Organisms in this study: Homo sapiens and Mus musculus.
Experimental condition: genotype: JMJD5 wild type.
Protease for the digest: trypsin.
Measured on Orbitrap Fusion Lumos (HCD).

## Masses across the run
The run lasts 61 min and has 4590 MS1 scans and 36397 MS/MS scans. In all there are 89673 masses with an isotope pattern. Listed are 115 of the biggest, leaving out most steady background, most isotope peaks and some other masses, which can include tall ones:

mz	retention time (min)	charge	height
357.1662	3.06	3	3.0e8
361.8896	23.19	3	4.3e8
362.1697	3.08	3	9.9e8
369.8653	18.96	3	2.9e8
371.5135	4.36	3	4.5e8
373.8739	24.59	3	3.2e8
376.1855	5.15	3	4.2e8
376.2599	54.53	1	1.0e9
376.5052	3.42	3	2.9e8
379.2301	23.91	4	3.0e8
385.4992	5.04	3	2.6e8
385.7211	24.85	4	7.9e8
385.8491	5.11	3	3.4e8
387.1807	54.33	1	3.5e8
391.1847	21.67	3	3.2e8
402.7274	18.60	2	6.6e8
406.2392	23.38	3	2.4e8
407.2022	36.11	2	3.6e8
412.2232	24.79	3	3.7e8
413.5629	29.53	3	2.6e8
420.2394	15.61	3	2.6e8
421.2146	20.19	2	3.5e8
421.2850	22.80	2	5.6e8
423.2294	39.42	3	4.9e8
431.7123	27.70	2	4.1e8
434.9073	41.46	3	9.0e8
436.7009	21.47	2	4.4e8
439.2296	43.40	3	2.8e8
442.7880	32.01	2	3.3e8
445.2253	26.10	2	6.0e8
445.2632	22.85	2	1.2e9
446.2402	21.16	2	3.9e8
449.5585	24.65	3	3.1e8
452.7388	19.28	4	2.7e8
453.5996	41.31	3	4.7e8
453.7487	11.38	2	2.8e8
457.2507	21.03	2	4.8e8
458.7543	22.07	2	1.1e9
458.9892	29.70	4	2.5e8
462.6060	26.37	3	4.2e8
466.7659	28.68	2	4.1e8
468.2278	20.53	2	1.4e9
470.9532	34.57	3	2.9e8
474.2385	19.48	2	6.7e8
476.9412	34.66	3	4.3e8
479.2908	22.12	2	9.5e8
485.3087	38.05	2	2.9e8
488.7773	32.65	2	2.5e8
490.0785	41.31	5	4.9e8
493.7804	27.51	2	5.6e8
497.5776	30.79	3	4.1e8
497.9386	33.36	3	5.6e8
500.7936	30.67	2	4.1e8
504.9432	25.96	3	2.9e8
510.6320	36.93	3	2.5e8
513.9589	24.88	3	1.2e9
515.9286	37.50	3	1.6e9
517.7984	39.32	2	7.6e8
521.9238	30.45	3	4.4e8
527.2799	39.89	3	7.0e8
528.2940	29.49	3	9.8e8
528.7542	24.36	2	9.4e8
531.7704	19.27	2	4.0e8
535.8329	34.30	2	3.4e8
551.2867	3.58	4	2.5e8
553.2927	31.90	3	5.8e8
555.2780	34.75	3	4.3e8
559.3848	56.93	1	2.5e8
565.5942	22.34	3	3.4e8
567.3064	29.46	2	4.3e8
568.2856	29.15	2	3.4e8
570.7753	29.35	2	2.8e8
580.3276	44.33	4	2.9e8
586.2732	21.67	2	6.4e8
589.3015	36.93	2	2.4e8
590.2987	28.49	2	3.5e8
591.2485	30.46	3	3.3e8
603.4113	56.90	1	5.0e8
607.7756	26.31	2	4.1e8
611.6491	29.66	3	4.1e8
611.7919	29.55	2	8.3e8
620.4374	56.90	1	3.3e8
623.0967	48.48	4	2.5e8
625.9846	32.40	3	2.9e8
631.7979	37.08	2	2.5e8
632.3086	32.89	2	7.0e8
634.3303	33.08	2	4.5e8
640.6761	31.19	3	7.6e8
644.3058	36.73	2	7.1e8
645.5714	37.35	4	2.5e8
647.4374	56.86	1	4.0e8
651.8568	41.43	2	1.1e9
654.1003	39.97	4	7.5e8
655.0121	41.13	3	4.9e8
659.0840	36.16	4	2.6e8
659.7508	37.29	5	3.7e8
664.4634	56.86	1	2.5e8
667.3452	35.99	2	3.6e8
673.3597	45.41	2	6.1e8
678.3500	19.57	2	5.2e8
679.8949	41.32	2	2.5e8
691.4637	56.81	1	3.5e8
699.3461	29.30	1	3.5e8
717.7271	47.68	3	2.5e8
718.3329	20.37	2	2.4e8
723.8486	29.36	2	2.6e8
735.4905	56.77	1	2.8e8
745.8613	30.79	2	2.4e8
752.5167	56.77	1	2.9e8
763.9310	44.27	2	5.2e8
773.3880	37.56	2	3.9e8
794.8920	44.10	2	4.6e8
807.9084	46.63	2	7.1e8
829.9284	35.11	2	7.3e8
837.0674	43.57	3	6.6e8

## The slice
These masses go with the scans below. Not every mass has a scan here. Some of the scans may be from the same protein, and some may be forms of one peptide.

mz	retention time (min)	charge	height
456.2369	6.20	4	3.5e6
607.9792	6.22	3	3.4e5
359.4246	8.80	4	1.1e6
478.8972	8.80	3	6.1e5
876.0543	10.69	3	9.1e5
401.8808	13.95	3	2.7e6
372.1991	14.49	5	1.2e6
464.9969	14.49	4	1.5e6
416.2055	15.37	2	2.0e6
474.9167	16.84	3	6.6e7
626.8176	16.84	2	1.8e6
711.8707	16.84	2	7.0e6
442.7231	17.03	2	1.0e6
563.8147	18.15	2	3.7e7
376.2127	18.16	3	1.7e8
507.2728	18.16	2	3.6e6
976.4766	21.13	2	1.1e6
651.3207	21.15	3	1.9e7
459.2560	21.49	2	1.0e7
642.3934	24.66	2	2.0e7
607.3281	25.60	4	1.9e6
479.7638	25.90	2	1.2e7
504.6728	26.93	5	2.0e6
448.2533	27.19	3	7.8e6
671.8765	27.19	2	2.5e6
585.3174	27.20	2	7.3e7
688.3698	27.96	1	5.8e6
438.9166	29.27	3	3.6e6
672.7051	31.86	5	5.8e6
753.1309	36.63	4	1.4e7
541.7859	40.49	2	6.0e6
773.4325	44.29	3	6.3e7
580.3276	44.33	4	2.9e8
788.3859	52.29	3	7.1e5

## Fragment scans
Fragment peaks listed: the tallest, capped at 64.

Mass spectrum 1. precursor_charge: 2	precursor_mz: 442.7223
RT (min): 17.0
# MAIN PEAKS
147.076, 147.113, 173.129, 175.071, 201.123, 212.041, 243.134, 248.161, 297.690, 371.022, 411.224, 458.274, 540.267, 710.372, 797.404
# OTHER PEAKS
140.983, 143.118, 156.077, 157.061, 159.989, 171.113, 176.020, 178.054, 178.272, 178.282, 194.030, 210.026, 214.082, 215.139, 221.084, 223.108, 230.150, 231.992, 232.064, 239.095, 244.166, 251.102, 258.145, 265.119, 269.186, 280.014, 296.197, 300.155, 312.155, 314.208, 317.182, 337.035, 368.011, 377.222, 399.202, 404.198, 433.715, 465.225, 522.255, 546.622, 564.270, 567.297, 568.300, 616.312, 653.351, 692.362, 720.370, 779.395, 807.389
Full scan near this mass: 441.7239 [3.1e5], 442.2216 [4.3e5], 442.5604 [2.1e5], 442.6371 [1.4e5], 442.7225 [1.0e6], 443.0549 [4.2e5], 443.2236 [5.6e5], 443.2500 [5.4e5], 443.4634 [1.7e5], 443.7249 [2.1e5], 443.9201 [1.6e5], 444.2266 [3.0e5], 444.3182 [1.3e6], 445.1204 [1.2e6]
Ion assignments:
147.11	y1
248.16	y2
411.22	y3
540.27	y4
653.35	y5
710.37	y6
797.40	y7
399.20	y7(2+)
175.07	b2
230.15	y2-H2O
522.26	y4-H2O
692.36	y6-H2O
779.40	y7-H2O
157.06	b2-H2O
214.08	b3-H2O
147.08	a2
433.72	precursor-H2O(2+)
258.15	int SGI
300.16	int GIE
Sequence: SSGIEYTK
How sure: 0.99

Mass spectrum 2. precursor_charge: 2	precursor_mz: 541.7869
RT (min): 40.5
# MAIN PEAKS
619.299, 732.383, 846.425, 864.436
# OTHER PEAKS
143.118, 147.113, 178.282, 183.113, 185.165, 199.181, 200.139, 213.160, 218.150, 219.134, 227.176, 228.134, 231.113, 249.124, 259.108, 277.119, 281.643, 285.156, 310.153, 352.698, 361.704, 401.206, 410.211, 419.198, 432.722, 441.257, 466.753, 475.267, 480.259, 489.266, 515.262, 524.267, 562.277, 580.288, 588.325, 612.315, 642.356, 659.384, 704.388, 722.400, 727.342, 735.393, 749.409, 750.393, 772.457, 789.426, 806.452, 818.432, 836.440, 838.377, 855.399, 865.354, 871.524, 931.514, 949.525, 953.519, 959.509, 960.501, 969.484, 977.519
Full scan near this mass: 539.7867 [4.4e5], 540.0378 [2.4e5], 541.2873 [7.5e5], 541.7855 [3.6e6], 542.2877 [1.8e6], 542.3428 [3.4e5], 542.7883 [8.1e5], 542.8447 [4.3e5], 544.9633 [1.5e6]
Ion assignments:
219.13	y2
659.38	y6
806.45	y7
953.52	y8
277.12	b2
580.29	b4
750.39	b6
864.44	b7
432.72	b7(2+)
977.52	b8
489.27	b8(2+)
642.36	y6-NH3
789.43	y7-NH3
259.11	b2-H2O
562.28	b4-H2O
281.64	b4-H2O(2+)
619.30	b5-H2O
310.15	b5-H2O(2+)
732.38	b6-H2O
846.43	b7-H2O
959.51	b8-H2O
960.50	b8-NH3
480.26	b8-H2O(2+)
249.12	a2
722.40	a6
836.44	a7
949.53	a8
200.14	int LN-CO
228.13	int LN
285.16	int GLN
441.26	int RGLN
Sequence: EFFRGLNIS
How sure: 0.99

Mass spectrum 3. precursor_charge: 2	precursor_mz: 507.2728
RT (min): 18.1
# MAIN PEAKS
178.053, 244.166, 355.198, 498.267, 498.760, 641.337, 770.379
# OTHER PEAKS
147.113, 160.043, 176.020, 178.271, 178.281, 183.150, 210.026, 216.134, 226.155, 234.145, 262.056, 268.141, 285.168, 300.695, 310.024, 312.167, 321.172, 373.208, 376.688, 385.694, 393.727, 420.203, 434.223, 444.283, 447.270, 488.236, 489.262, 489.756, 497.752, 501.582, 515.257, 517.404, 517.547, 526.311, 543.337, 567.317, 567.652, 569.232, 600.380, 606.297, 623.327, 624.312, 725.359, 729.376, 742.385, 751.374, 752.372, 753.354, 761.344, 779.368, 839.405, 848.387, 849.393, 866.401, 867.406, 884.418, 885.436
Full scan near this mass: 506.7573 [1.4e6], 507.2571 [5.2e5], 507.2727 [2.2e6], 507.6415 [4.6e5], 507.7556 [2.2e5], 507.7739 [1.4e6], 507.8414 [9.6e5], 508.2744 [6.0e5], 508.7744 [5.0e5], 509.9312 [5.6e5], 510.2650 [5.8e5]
Ion assignments:
147.11	y1
244.17	y2
373.21	y3
488.24	y4
729.38	y6
285.17	b2
526.31	b4
641.34	b5
321.17	b5(2+)
770.38	b6
385.69	b6(2+)
434.22	b7(2+)
226.16	y2-H2O
355.20	y3-H2O
268.14	b2-NH3
623.33	b5-H2O
624.31	b5-NH3
312.17	b5-H2O(2+)
752.37	b6-H2O
753.35	b6-NH3
376.69	b6-H2O(2+)
742.39	a6
498.27	precursor-H2O(2+)
498.76	precursor-NH3(2+)
Sequence: QRQLDEPK
How sure: 0.98

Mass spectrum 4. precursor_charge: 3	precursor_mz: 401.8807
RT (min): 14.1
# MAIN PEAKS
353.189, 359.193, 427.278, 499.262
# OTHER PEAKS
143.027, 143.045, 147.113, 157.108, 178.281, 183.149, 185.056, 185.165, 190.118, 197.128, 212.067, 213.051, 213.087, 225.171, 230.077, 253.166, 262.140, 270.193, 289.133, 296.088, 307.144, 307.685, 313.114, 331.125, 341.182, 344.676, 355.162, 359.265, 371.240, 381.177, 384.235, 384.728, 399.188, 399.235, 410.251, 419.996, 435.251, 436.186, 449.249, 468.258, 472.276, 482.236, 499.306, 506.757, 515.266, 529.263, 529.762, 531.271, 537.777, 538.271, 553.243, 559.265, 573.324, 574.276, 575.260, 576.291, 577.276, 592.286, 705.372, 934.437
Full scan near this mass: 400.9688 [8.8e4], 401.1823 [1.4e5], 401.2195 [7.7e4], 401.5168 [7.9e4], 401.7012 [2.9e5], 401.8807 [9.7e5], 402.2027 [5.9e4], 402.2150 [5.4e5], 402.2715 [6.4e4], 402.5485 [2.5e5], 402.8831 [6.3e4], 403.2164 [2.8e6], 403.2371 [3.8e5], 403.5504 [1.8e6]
Ion assignments:
147.11	y1
307.14	y2
436.19	y3
592.29	y4
705.37	y5
353.19	y5(2+)
934.44	y7
270.19	b2
384.24	b3
499.26	b4
384.73	b6(2+)
449.25	b7(2+)
529.26	b8(2+)
289.13	y2-H2O
574.28	y4-H2O
575.26	y4-NH3
344.68	y5-NH3(2+)
515.27	y8-H2O(2+)
253.17	b2-NH3
482.24	b4-NH3
230.08	int ND
399.24	int IRE
559.27	int IREC[+57.0215]
529.76	b8(2+) 13C
Sequence: RINDIREC[+57.0215]K
How sure: 0.99

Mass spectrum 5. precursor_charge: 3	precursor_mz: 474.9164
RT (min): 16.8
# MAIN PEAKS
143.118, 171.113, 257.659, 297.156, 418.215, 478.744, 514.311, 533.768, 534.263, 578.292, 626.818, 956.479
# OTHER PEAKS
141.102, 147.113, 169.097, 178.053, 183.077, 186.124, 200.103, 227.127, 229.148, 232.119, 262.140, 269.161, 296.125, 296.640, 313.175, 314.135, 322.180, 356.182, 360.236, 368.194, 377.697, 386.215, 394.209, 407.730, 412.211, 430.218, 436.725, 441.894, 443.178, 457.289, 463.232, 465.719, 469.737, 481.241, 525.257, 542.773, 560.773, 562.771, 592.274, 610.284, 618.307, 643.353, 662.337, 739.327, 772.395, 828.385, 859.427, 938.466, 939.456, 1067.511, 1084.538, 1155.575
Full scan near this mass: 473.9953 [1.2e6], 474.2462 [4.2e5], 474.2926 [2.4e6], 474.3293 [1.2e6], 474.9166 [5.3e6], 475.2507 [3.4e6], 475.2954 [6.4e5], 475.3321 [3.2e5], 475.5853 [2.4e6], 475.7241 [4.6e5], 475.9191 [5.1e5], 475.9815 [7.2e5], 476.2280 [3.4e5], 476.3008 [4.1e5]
Ion assignments:
147.11	y1
360.24	y3
457.29	y4
229.15	y4(2+)
514.31	y5
257.66	y5(2+)
643.35	y6
322.18	y6(2+)
772.40	y7
859.43	y8
430.22	y8(2+)
956.48	y9
478.74	y9(2+)
1084.54	y10
542.77	y10(2+)
1155.58	y11
578.29	y11(2+)
626.82	y12(2+)
418.22	y12(3+)
662.34	y13(2+)
441.89	y13(3+)
171.11	b2
313.18	y6-H2O(2+)
377.70	y7-H2O(2+)
938.47	y9-H2O
939.46	y9-NH3
469.74	y9-H2O(2+)
1067.51	y10-NH3
533.77	y10-H2O(2+)
534.26	y10-NH3(2+)
618.31	y12-NH3(2+)
143.12	a2
141.10	int AP-CO
169.10	int AP
200.10	int AQ
296.13	int PSE-H2O
297.16	int PAQ
314.14	int PSE
368.19	int APAQ
394.21	int PAQP
443.18	int PSEE
481.24	int PAQPS
610.28	int PAQPSE
Sequence: VAPAQPSEEGPGRK
How sure: 0.99

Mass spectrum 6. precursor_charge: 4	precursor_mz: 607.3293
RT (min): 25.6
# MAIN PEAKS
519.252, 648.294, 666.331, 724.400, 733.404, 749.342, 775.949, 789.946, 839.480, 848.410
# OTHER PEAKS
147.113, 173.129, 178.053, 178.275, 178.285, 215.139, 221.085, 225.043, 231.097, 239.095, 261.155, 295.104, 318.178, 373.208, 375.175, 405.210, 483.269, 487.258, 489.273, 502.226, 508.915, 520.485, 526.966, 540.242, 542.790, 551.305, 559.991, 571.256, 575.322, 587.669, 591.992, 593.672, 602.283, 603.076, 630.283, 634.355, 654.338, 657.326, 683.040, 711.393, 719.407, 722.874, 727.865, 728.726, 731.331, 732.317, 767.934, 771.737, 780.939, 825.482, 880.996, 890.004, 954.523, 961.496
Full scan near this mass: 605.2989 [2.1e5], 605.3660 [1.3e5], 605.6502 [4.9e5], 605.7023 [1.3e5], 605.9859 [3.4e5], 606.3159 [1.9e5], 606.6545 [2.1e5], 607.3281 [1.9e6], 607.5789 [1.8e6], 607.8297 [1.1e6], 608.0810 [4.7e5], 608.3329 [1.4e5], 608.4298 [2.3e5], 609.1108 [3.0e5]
Ion assignments:
147.11	y1
261.16	y2
318.18	y3
405.21	y4
519.25	y5
648.29	y6
749.34	y7
375.18	y7(2+)
848.41	y8
961.50	y9
683.04	y18(3+)
728.73	y19(3+)
771.74	y20(3+)
634.36	b10(2+)
733.40	b12(2+)
489.27	b12(3+)
789.95	b13(2+)
526.97	b13(3+)
839.48	b14(2+)
559.99	b14(3+)
890.00	b15(2+)
593.67	b15(3+)
954.52	b16(2+)
502.23	y5-NH3
630.28	y6-H2O
731.33	y7-H2O
732.32	y7-NH3
724.40	b12-H2O(2+)
780.94	b13-H2O(2+)
881.00	b15-H2O(2+)
215.14	a2
603.08	precursor-NH3(4+)
231.10	int TE
Sequence: LEHLRPHRVEPTLVTENSGNK
How sure: 0.99

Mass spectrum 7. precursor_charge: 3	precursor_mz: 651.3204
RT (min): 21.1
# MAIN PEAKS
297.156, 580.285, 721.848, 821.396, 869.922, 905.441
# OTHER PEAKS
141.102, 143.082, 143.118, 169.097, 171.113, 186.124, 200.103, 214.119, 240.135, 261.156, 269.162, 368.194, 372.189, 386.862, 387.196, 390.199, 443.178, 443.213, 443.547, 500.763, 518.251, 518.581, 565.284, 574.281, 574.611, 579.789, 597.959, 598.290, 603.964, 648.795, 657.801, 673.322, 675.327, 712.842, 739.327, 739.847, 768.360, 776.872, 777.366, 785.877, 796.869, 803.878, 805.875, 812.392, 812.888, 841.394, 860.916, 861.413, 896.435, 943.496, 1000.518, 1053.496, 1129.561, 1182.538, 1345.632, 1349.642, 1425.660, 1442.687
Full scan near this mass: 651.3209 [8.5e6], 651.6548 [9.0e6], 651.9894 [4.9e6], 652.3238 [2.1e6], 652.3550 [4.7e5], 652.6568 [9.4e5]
Ion assignments:
261.16	y2
390.20	y3
943.50	y8
1000.52	y9
500.76	y9(2+)
1129.56	y10
565.28	y10(2+)
1345.63	y12
673.32	y12(2+)
1442.69	y13
721.85	y13(2+)
785.88	y14(2+)
821.40	y15(2+)
869.92	y16(2+)
580.29	y16(3+)
905.44	y17(2+)
603.96	y17(3+)
143.08	b1
214.12	b2
372.19	y3-H2O
1425.66	y13-NH3
712.84	y13-H2O(2+)
776.87	y14-H2O(2+)
777.37	y14-NH3(2+)
812.39	y15-H2O(2+)
812.89	y15-NH3(2+)
860.92	y16-H2O(2+)
861.41	y16-NH3(2+)
896.44	y17-H2O(2+)
186.12	a2
141.10	int AP-CO
169.10	int AP
200.10	int AQ
240.14	int APA
297.16	int PAQ
368.19	int APAQ
443.18	int PSEE
Sequence: [+43.0058]-VAPAQPSEEGPGRKDENK
How sure: 0.85

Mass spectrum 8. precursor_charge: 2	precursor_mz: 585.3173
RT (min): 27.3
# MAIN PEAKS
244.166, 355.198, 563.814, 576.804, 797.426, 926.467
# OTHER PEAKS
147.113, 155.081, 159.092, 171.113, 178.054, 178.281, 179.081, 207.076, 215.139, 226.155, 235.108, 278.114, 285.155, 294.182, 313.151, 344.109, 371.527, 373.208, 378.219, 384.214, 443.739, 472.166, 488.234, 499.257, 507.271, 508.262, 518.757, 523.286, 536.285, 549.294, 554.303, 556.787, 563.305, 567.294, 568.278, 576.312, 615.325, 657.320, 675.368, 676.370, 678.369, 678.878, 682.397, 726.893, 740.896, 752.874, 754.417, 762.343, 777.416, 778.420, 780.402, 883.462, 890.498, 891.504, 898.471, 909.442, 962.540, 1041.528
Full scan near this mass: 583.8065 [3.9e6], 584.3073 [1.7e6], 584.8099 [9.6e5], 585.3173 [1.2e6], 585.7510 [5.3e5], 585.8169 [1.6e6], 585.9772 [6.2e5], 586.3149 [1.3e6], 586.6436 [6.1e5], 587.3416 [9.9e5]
Relative to scan 3, the neutral mass is about 156.09 Da heavier. Recurring here: that scan's y1, y2, y3 and y4. Moved by the same mass: scan 3's b4 to 682.40 (b5 here), b5 to 797.43 (b6 here), b6 to 926.47 (b7 here).
Ion assignments:
147.11	y1
244.17	y2
373.21	y3
488.23	y4
507.27	y8(2+)
285.16	b2
682.40	b5
797.43	b6
926.47	b7
226.16	y2-H2O
355.20	y3-H2O
780.40	b6-NH3
909.44	b7-NH3
898.47	a7
576.31	precursor-H2O(2+)
576.80	precursor-NH3(2+)
Sequence: [+43.0058]-LQRQLDEPK
How sure: 0.90

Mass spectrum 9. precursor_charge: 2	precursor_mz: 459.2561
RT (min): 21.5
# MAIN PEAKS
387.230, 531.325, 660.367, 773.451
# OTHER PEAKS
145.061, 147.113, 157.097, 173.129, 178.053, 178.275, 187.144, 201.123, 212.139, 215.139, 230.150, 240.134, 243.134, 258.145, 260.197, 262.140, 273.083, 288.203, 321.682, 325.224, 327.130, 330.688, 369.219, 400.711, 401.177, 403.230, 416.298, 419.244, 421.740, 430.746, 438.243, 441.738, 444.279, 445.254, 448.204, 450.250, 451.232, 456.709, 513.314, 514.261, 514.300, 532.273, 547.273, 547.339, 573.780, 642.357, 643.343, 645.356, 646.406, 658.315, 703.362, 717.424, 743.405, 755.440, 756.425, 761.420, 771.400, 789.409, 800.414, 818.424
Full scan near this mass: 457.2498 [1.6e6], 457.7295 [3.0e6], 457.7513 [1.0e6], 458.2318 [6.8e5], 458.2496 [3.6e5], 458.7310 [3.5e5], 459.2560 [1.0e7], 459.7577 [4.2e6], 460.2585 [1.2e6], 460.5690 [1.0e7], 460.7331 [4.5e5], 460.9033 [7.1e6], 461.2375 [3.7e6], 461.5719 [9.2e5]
Ion assignments:
147.11	y1
260.20	y2
416.30	y3
531.33	y4
660.37	y5
330.69	y5(2+)
773.45	y6
387.23	y6(2+)
430.75	y7(2+)
145.06	b2
258.15	b3
658.32	b6
771.40	b7
513.31	y4-H2O
514.30	y4-NH3
642.36	y5-H2O
643.34	y5-NH3
321.68	y5-H2O(2+)
755.44	y6-H2O
756.43	y6-NH3
421.74	y7-H2O(2+)
240.13	b3-H2O
230.15	a3
743.41	a7
450.25	precursor-H2O(2+)
173.13	int SI-CO
201.12	int SI
215.14	int IE-CO
243.13	int IE
401.18	int EDR
514.26	int IEDR
Sequence: GSIEDRLK
How sure: 0.99

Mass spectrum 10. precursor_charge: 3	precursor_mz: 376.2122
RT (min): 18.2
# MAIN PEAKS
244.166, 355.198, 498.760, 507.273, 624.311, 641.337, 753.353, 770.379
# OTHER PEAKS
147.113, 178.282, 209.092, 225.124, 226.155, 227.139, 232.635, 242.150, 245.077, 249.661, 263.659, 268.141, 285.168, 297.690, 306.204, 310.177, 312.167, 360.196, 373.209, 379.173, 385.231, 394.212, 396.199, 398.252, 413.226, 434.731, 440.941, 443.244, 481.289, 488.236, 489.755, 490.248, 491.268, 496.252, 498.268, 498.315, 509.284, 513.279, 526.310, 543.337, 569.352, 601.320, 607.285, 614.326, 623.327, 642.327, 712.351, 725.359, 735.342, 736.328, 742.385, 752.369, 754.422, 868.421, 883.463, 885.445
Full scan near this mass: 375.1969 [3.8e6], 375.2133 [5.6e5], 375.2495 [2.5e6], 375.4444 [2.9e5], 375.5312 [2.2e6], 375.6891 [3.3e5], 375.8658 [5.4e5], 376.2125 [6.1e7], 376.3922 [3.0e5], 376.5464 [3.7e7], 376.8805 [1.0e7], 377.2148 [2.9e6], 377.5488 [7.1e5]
Relative to scan 8, the neutral mass is about 43.01 Da lighter. Recurring here: that scan's y1, y2, y3, y4 and y8(2+). Moved by the same mass: scan 8's b2 to 242.15, b6 to 754.42, b7 to 883.46.
Ion assignments:
147.11	y1
244.17	y2
373.21	y3
488.24	y4
601.32	y5
443.24	y7(2+)
507.27	y8(2+)
242.15	b2
398.25	b3
526.31	b4
263.66	b4(2+)
754.42	b6
883.46	b7
226.16	y2-H2O
227.14	y2-NH3
355.20	y3-H2O
712.35	y6-NH3
434.73	y7-NH3(2+)
498.27	y8-H2O(2+)
498.76	y8-NH3(2+)
225.12	b2-NH3
509.28	b4-NH3
498.32	a4
245.08	int DE
285.17	int QR
413.23	int QRQ
513.28	int RQLD
Sequence: LQRQLDEPK
How sure: 0.99

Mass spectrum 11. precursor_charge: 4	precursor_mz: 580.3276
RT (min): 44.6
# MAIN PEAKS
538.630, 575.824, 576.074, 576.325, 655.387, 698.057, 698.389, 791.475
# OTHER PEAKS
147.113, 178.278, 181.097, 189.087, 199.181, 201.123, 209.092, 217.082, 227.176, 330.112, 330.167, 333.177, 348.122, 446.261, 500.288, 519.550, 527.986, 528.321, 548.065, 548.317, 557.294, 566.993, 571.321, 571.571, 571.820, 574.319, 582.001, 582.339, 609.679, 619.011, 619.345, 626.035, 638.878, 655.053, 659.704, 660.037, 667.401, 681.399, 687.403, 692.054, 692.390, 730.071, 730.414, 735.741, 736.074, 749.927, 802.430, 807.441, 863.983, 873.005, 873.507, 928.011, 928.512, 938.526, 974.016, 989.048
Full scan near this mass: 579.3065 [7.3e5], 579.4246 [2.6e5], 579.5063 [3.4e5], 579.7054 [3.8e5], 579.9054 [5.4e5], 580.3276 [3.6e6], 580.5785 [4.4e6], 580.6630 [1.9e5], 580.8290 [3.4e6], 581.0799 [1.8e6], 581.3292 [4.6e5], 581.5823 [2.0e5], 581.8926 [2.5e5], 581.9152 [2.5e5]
Ion assignments:
147.11	y1
333.18	y3
446.26	y4
574.32	y5
687.40	y6
802.43	y7
655.05	y17(3+)
730.41	y19(3+)
548.07	y19(4+)
557.29	y5-NH3
209.09	b2-H2O
681.40	b12-H2O(2+)
749.93	b13-H2O(2+)
807.44	b14-H2O(2+)
863.98	b15-H2O(2+)
928.01	b16-H2O(2+)
928.51	b16-NH3(2+)
575.82	precursor-H2O(4+)
576.07	precursor-NH3(4+)
189.09	int ST
199.18	int LL-CO
217.08	int ES
227.18	int LL
548.32	y19(4+) 13C
576.33	precursor-NH3(4+) 13C
655.39	y17(3+) 13C
Sequence: EPESTLRALRLLHDLQIGEK
How sure: 0.90

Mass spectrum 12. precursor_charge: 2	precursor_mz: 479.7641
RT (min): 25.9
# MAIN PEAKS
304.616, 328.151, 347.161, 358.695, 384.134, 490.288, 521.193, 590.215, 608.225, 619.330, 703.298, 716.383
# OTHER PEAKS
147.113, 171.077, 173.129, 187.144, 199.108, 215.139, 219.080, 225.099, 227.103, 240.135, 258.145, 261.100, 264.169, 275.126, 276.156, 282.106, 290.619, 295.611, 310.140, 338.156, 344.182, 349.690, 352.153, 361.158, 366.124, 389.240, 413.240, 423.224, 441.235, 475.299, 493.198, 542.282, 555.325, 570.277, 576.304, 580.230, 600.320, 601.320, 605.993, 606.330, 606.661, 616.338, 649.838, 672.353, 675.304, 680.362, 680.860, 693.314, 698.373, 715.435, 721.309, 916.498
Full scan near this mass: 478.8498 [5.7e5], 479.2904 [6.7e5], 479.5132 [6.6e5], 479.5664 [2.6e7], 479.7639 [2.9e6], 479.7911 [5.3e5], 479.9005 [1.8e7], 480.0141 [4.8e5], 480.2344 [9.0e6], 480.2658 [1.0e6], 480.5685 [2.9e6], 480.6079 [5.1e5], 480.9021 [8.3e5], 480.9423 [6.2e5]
Ion assignments:
147.11	y1
276.16	y2
389.24	y3
715.44	y6
258.15	y2-H2O
Sequence: DQNLVIEK
How sure: 0.90
Probably mixed in: DMHHSLPETLEK [z=3] - b3 384.13, y4 490.29, b4 521.19, b5 608.23, y5 619.33, y6 716.38, b6 721.31, y8 916.50

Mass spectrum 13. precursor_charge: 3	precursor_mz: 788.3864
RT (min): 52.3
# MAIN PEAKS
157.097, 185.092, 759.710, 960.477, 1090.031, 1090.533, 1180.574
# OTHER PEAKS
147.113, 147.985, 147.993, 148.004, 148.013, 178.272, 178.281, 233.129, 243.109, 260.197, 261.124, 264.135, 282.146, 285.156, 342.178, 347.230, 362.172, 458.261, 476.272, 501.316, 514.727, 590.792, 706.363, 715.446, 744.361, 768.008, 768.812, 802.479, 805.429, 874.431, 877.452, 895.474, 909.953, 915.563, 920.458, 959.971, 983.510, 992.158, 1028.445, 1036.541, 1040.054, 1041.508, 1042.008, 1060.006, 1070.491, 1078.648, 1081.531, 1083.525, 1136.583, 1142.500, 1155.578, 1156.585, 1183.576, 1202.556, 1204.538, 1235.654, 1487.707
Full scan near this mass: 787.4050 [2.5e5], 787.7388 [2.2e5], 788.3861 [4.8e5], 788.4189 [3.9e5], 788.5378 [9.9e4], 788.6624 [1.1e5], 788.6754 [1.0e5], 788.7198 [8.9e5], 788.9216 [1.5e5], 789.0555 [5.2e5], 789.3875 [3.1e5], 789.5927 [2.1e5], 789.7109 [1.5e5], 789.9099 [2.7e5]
Ion assignments: no ion series assigned
Sequence: none found

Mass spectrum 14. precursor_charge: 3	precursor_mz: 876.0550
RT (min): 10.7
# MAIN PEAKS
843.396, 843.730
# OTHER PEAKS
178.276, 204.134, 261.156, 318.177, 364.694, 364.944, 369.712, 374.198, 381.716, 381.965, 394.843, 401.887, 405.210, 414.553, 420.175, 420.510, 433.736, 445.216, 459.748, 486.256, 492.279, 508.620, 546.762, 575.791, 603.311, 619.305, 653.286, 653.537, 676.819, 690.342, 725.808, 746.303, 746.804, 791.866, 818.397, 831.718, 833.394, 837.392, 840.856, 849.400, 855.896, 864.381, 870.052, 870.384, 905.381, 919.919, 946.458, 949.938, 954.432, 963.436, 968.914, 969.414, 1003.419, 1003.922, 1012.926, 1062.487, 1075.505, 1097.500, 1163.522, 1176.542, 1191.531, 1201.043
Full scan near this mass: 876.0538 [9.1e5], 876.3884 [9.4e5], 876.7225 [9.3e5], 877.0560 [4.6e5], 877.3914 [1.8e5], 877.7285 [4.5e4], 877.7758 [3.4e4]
Ion assignments:
204.13	y2
261.16	y3
318.18	y4
405.21	y5
603.31	y7
690.34	y8
818.40	y9
946.46	y10
1075.51	y11
1176.54	y12
445.22	b4
433.74	b8(2+)
725.81	b13(2+)
840.86	b15(2+)
968.91	b17(2+)
575.79	b11-H3PO4(2+)
619.31	b12-H3PO4(2+)
676.82	b13-H3PO4(2+)
791.87	b15-H3PO4(2+)
855.90	b16-H3PO4(2+)
919.92	b17-H3PO4(2+)
963.44	b18-H3PO4(2+)
1003.42	b18-H2O(2+)
1003.92	b18-NH3(2+)
1062.49	b20-H3PO4(2+)
1191.53	b24-H3PO4(2+)
843.40	precursor-H3PO4(3+)
870.05	precursor-H2O(3+)
870.38	precursor-NH3(3+)
843.73	precursor-H3PO4(3+) 13C
969.41	b17(2+) 13C
Sequence: RSSNPPARSQS[+79.9663]SDTEQQSPTSGGGK
How sure: 0.55
Other possibilities: RSSNPPARS[+79.9663]QSSDTEQQSPTSGGGK [0.35]; RSSNPPARSQSS[+79.9663]DTEQQSPTSGGGK [0.05]
Too few site-determining ions to place the modification firmly.

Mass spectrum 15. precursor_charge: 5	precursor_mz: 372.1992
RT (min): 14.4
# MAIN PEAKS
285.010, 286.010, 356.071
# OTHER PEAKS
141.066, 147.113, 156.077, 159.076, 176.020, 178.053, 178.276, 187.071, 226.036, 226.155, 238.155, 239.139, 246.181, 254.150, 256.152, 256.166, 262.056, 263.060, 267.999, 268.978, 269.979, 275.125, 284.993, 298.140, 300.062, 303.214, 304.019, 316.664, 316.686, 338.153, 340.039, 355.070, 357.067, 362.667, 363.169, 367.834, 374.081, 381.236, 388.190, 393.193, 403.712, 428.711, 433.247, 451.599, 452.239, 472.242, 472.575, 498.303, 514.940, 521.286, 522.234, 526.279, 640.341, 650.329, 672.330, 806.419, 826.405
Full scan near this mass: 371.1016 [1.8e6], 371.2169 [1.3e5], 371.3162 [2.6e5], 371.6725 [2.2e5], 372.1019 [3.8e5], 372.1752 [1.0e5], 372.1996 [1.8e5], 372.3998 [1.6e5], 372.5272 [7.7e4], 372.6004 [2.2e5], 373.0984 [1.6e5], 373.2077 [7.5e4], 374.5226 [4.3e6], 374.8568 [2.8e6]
Ion assignments:
147.11	y1
303.21	y2
521.29	y4
650.33	y5
806.42	y7
403.71	y7(2+)
452.24	y8(2+)
514.94	y13(3+)
826.41	b7
526.28	b9(2+)
316.66	y5-H2O(2+)
298.14	b3-NH3
Sequence: KGEPEREKPGVESMRK
How sure: 0.90

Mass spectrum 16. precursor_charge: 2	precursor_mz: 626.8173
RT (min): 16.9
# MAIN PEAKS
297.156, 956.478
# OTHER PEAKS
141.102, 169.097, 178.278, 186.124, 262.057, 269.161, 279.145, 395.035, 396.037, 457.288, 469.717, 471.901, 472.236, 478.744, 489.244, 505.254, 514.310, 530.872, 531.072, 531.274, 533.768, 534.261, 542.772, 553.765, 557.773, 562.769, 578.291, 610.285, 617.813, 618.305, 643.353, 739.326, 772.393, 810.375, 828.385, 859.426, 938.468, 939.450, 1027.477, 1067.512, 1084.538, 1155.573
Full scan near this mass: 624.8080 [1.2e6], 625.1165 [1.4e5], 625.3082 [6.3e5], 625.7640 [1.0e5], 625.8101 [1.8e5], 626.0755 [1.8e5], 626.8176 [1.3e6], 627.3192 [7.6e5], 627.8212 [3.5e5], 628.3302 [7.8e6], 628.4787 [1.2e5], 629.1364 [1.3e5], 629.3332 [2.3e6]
Against scan 5, this peptide measures about 170.11 Da lighter. The two peak together, so the shorter may have broken off the longer in the ion source. The peaks in common include that scan's y7, y8, y9, y9(2+), y10, y10(2+), y11 and y11(2+).
Ion assignments:
457.29	y4
514.31	y5
643.35	y6
772.39	y7
859.43	y8
956.48	y9
478.74	y9(2+)
1084.54	y10
542.77	y10(2+)
1155.57	y11
578.29	y11(2+)
169.10	b2
297.16	b3
610.29	b6
739.33	b7
553.77	b11(2+)
938.47	y9-H2O
939.45	y9-NH3
1067.51	y10-NH3
533.77	y10-H2O(2+)
534.26	y10-NH3(2+)
279.15	b3-H2O
141.10	a2
269.16	a3
617.81	precursor-H2O(2+)
618.31	precursor-NH3(2+)
Sequence: PAQPSEEGPGRK
How sure: 0.99

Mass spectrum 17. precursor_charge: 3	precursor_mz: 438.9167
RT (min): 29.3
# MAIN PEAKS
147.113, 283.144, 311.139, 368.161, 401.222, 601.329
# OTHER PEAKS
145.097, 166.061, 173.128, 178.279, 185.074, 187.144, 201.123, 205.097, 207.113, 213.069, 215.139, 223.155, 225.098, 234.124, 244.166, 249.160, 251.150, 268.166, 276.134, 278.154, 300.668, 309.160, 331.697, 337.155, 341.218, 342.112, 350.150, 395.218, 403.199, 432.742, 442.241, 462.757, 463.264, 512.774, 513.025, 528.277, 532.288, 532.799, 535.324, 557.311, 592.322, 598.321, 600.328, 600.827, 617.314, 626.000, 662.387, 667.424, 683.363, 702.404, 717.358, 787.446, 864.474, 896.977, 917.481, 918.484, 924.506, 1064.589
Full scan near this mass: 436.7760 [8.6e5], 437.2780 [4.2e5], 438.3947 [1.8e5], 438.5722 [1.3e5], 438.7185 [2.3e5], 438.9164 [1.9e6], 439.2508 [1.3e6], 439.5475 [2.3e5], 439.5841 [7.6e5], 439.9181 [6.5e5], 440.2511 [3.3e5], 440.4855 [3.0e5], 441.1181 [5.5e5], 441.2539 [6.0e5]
Ion assignments:
147.11	y1
278.15	y2
864.47	y7
432.74	y7(2+)
1064.59	y9
532.80	y9(2+)
601.33	y10(2+)
401.22	y10(3+)
251.15	b2
592.32	y10-H2O(2+)
223.16	a2
Sequence: IHSLPRSVFMK
How sure: 0.99

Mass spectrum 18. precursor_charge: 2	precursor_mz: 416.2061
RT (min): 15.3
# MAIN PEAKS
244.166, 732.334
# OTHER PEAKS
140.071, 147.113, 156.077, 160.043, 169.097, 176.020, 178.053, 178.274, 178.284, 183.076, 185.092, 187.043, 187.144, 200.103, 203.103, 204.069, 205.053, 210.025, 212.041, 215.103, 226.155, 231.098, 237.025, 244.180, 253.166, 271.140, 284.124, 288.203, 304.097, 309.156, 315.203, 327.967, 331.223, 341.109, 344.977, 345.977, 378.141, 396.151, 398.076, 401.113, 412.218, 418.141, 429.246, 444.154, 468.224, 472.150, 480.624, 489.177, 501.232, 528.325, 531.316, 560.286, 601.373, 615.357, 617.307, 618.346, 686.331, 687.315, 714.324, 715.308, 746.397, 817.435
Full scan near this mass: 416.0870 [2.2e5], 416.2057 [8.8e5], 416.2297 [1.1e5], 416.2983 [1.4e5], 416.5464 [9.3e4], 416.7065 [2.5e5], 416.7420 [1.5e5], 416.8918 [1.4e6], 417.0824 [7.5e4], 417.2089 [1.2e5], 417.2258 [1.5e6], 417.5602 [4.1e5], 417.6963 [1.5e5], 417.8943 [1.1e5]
Ion assignments:
147.11	y1
244.17	y2
315.20	y3
429.25	y4
560.29	y5
617.31	y6
309.16	y6(2+)
732.33	y7
215.10	b2
226.16	y2-H2O
412.22	y4-NH3
714.32	y7-H2O
715.31	y7-NH3
169.10	int AP
304.10	int DGM
418.14	int DGMN
Sequence: VDGMNAPK
How sure: 0.99
Probably mixed in: TEAQAMSGARPK [z=3] - b2 231.10, b5 501.23, y5 528.33, y6 615.36, y7 746.40, y8 817.44

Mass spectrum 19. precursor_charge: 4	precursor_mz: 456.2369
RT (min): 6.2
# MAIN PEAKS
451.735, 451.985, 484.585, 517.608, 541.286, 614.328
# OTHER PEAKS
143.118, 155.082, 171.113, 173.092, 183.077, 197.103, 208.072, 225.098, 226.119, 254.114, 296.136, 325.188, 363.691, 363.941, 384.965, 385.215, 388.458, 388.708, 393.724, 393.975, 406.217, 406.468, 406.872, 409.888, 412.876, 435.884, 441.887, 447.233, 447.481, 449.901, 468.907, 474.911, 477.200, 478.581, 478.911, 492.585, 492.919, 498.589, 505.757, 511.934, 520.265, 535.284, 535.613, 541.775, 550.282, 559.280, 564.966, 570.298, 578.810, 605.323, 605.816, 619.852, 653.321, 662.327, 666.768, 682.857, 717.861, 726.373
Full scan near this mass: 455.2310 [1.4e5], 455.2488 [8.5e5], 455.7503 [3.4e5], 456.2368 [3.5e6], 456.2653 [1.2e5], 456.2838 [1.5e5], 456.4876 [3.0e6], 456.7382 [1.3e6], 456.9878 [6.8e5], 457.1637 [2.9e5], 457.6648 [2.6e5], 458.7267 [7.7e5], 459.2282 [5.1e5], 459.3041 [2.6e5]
Ion assignments:
578.81	y9(2+)
614.33	y10(2+)
409.89	y10(3+)
682.86	y11(2+)
726.37	y12(2+)
484.59	y12(3+)
517.61	y13(3+)
388.46	y13(4+)
541.29	y14(3+)
406.22	y14(4+)
564.97	y15(3+)
559.28	b15(3+)
570.30	y9-NH3(2+)
605.32	y10-H2O(2+)
605.82	y10-NH3(2+)
717.86	y12-NH3(2+)
183.08	b2-H2O
254.11	b3-H2O
173.09	a2
451.74	precursor-H2O(4+)
451.99	precursor-NH3(4+)
143.12	int AV-CO
171.11	int AV
197.10	int SH-CO
225.10	int SH
296.14	int SHA
388.71	y13(4+) 13C
406.47	y14(4+) 13C
Sequence: EAAVSHAGSMHRERRK
How sure: 0.99

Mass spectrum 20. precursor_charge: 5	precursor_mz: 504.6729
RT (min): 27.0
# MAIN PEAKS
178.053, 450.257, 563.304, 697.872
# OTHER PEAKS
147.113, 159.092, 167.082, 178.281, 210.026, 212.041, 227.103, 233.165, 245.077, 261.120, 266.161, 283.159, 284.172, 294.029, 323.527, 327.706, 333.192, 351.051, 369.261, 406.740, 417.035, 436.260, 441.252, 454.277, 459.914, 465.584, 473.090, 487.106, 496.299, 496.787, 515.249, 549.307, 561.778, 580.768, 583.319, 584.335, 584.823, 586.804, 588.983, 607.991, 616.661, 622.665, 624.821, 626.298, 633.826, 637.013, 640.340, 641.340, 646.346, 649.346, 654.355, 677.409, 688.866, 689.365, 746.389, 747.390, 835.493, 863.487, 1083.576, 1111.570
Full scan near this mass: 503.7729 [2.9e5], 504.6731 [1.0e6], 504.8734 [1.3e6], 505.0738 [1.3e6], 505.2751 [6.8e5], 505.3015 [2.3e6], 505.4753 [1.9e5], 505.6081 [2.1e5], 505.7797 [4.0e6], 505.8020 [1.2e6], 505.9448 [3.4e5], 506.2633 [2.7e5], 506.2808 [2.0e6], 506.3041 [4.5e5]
Ion assignments:
147.11	y1
284.17	y2
454.28	y4
583.32	y5
654.36	y6
584.82	y11(2+)
649.35	y12(2+)
697.87	y13(2+)
465.58	y13(3+)
327.71	b5(2+)
406.74	b7(2+)
450.26	b8(2+)
563.30	b10(2+)
588.98	b16(3+)
622.67	b17(3+)
646.35	b18(3+)
689.37	b19(3+)
266.16	y2-H2O
283.16	y5-H2O(2+)
640.34	y12-H2O(2+)
688.87	y13-H2O(2+)
441.25	b8-H2O(2+)
227.10	int PE
Sequence: RLRLDTGSPEPETRGVTAEGIHK
How sure: 0.99
Probably mixed in: RVLPPNWK [z=2] - y2 333.19, b3 369.26, y5 641.34, b6 677.41, b7 863.49

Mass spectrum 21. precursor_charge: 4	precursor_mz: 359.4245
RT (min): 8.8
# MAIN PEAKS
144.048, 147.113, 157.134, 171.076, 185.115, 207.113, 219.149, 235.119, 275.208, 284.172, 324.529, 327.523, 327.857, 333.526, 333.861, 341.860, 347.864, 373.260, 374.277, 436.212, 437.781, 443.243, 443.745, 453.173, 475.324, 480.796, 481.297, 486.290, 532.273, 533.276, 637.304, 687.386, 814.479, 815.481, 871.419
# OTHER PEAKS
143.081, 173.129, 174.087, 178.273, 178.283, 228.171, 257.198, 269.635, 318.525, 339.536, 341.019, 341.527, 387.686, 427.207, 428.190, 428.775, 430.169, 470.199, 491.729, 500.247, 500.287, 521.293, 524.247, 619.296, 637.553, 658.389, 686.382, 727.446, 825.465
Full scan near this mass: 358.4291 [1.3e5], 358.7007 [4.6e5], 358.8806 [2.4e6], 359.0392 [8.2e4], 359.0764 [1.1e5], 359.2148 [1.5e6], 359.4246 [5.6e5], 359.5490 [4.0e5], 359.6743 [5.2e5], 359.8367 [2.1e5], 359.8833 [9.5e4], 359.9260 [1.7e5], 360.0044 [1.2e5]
Ion assignments:
147.11	y1
284.17	y2
207.11	y3(2+)
500.25	y4
637.30	y5
387.69	y6(2+)
871.42	y7
436.21	y7(2+)
619.30	y5-H2O
427.21	y7-H2O(2+)
491.73	y8-H2O(2+)
219.15	a2
Sequence: VFSTEPHHSEHK
How sure: 0.99

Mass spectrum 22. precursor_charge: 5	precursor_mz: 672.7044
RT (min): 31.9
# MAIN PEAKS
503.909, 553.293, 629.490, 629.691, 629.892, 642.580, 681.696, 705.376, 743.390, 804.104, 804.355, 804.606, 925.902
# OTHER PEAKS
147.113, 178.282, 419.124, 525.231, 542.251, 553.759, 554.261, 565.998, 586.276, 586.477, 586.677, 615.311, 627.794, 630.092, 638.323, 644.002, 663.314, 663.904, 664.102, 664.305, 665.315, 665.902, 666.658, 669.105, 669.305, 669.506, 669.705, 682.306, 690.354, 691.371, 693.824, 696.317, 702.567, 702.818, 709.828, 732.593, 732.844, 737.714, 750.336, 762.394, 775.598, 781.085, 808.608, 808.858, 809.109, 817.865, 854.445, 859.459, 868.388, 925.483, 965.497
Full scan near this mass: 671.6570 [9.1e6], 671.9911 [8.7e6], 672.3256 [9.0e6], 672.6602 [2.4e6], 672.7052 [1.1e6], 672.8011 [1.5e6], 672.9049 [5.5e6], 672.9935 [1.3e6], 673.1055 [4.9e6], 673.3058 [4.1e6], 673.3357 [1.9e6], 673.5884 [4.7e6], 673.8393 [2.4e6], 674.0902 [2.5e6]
Ion assignments:
147.11	y1
503.91	y13(3+)
542.25	y14(3+)
629.49	y27(5+)
693.82	b12(2+)
868.39	b15(2+)
925.90	b16(2+)
665.32	y12-NH3(2+)
804.36	y14-NH3(2+)
627.79	b11-NH3(2+)
669.11	precursor-H2O(5+)
669.31	precursor-NH3(5+)
629.69	y27(5+) 13C
629.89	y27(5+) 13C2
630.09	y27(5+) 13C3
669.51	precursor-NH3(5+) 13C
669.71	precursor-NH3(5+) 13C2
Sequence: TDTDWRARPATDSFDDYPPRRGDDSFGDK
How sure: 0.60

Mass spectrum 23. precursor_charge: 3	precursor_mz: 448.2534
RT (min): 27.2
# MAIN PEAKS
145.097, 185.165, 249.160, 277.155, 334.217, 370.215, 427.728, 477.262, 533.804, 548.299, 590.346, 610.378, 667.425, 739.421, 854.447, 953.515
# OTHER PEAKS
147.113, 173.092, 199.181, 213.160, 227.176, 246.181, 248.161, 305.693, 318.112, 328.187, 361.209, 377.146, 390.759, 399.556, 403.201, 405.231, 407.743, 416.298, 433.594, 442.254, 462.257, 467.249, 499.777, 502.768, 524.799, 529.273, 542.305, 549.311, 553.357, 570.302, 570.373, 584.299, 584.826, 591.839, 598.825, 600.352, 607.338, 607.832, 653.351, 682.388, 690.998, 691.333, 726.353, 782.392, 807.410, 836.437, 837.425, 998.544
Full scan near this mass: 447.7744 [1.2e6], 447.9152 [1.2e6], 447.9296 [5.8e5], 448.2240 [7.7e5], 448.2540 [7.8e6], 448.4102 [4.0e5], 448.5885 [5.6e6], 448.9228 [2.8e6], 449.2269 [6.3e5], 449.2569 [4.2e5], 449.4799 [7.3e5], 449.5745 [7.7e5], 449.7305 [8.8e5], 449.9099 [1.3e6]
Ion assignments:
147.11	y1
416.30	y3
553.36	y4
610.38	y5
305.69	y5(2+)
739.42	y6
370.22	y6(2+)
854.45	y7
427.73	y7(2+)
953.52	y8
477.26	y8(2+)
533.80	y9(2+)
590.35	y10(2+)
277.16	b2
598.83	b10(2+)
361.21	y6-H2O(2+)
836.44	y7-H2O
837.43	y7-NH3
524.80	y9-H2O(2+)
249.16	a2
442.25	precursor-H2O(3+)
185.17	int IV-CO
199.18	int LI-CO
213.16	int IV
227.18	int LI
328.19	int IVD
Sequence: YLIVDEGHRIK
How sure: 0.99

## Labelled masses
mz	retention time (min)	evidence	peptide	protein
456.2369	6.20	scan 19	EAAVSHAGSMHRERRK	NCKAP1
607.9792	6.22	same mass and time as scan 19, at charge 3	EAAVSHAGSMHRERRK	NCKAP1
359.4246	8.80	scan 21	VFSTEPHHSEHK	ICE1
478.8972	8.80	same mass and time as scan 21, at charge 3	VFSTEPHHSEHK	ICE1
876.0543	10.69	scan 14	RSSNPPARSQS[+79.9663]SDTEQQSPTSGGGK (site uncertain)	EIF4B
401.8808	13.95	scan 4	RINDIREC[+57.0215]K	NCKAP1
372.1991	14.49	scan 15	KGEPEREKPGVESMRK	NCKAP1
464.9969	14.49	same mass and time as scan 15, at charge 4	KGEPEREKPGVESMRK	NCKAP1
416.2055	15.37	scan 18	VDGMNAPK	EIF4B
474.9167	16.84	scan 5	VAPAQPSEEGPGRK	EIF4B
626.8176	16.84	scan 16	PAQPSEEGPGRK	EIF4B
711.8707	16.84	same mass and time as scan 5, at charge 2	VAPAQPSEEGPGRK	EIF4B
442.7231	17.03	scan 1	SSGIEYTK	ICE1
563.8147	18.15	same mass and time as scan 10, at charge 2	LQRQLDEPK	EIF4B
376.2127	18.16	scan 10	LQRQLDEPK	EIF4B
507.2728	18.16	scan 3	QRQLDEPK	EIF4B
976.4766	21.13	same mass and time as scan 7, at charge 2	[+43.0058]-VAPAQPSEEGPGRKDENK	EIF4B
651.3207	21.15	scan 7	[+43.0058]-VAPAQPSEEGPGRKDENK	EIF4B
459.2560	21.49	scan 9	GSIEDRLK	NCKAP1
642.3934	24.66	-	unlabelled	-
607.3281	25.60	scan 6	LEHLRPHRVEPTLVTENSGNK	ICE1
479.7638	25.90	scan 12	DQNLVIEK	ICE1
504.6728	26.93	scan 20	RLRLDTGSPEPETRGVTAEGIHK	ICE1
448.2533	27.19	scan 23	YLIVDEGHRIK	HELLS
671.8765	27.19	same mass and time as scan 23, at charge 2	YLIVDEGHRIK	HELLS
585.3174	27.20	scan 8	[+43.0058]-LQRQLDEPK	EIF4B
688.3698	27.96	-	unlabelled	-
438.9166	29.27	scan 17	IHSLPRSVFMK	ICE1
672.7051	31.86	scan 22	TDTDWRARPATDSFDDYPPRRGDDSFGDK (uncertain)	EIF4B, if the peptide is right
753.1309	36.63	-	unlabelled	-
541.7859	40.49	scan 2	EFFRGLNIS	EIF4B
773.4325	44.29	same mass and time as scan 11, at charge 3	EPESTLRALRLLHDLQIGEK	RBM25
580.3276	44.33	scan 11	EPESTLRALRLLHDLQIGEK	RBM25
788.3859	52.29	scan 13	unlabelled	-

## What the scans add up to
- Scans 1, 6, 12, 17, 20 and 21: 6 peptides of Little elongation complex subunit 1 (ICE1, Q9Y2F5). These scans cover residues 663-674, 720-727, 735-745, 875-895, 1413-1420 and 1847-1869 of its 2266 residues.
- Scans 2, 3, 5, 7, 8, 10, 14, 16 and 18: 8 peptides of Eukaryotic translation initiation factor 4B (EIF4B, P23588). These scans cover residues 114-122, 387-395 and 487-537 of its 611 residues. Scan 22 may belong here too.
- Scans 4, 9, 15 and 19: 4 peptides of Nck-associated protein 1 (NCKAP1, Q9Y2A7). These scans cover residues 320-344, 652-667 and 1049-1056 of its 1128 residues.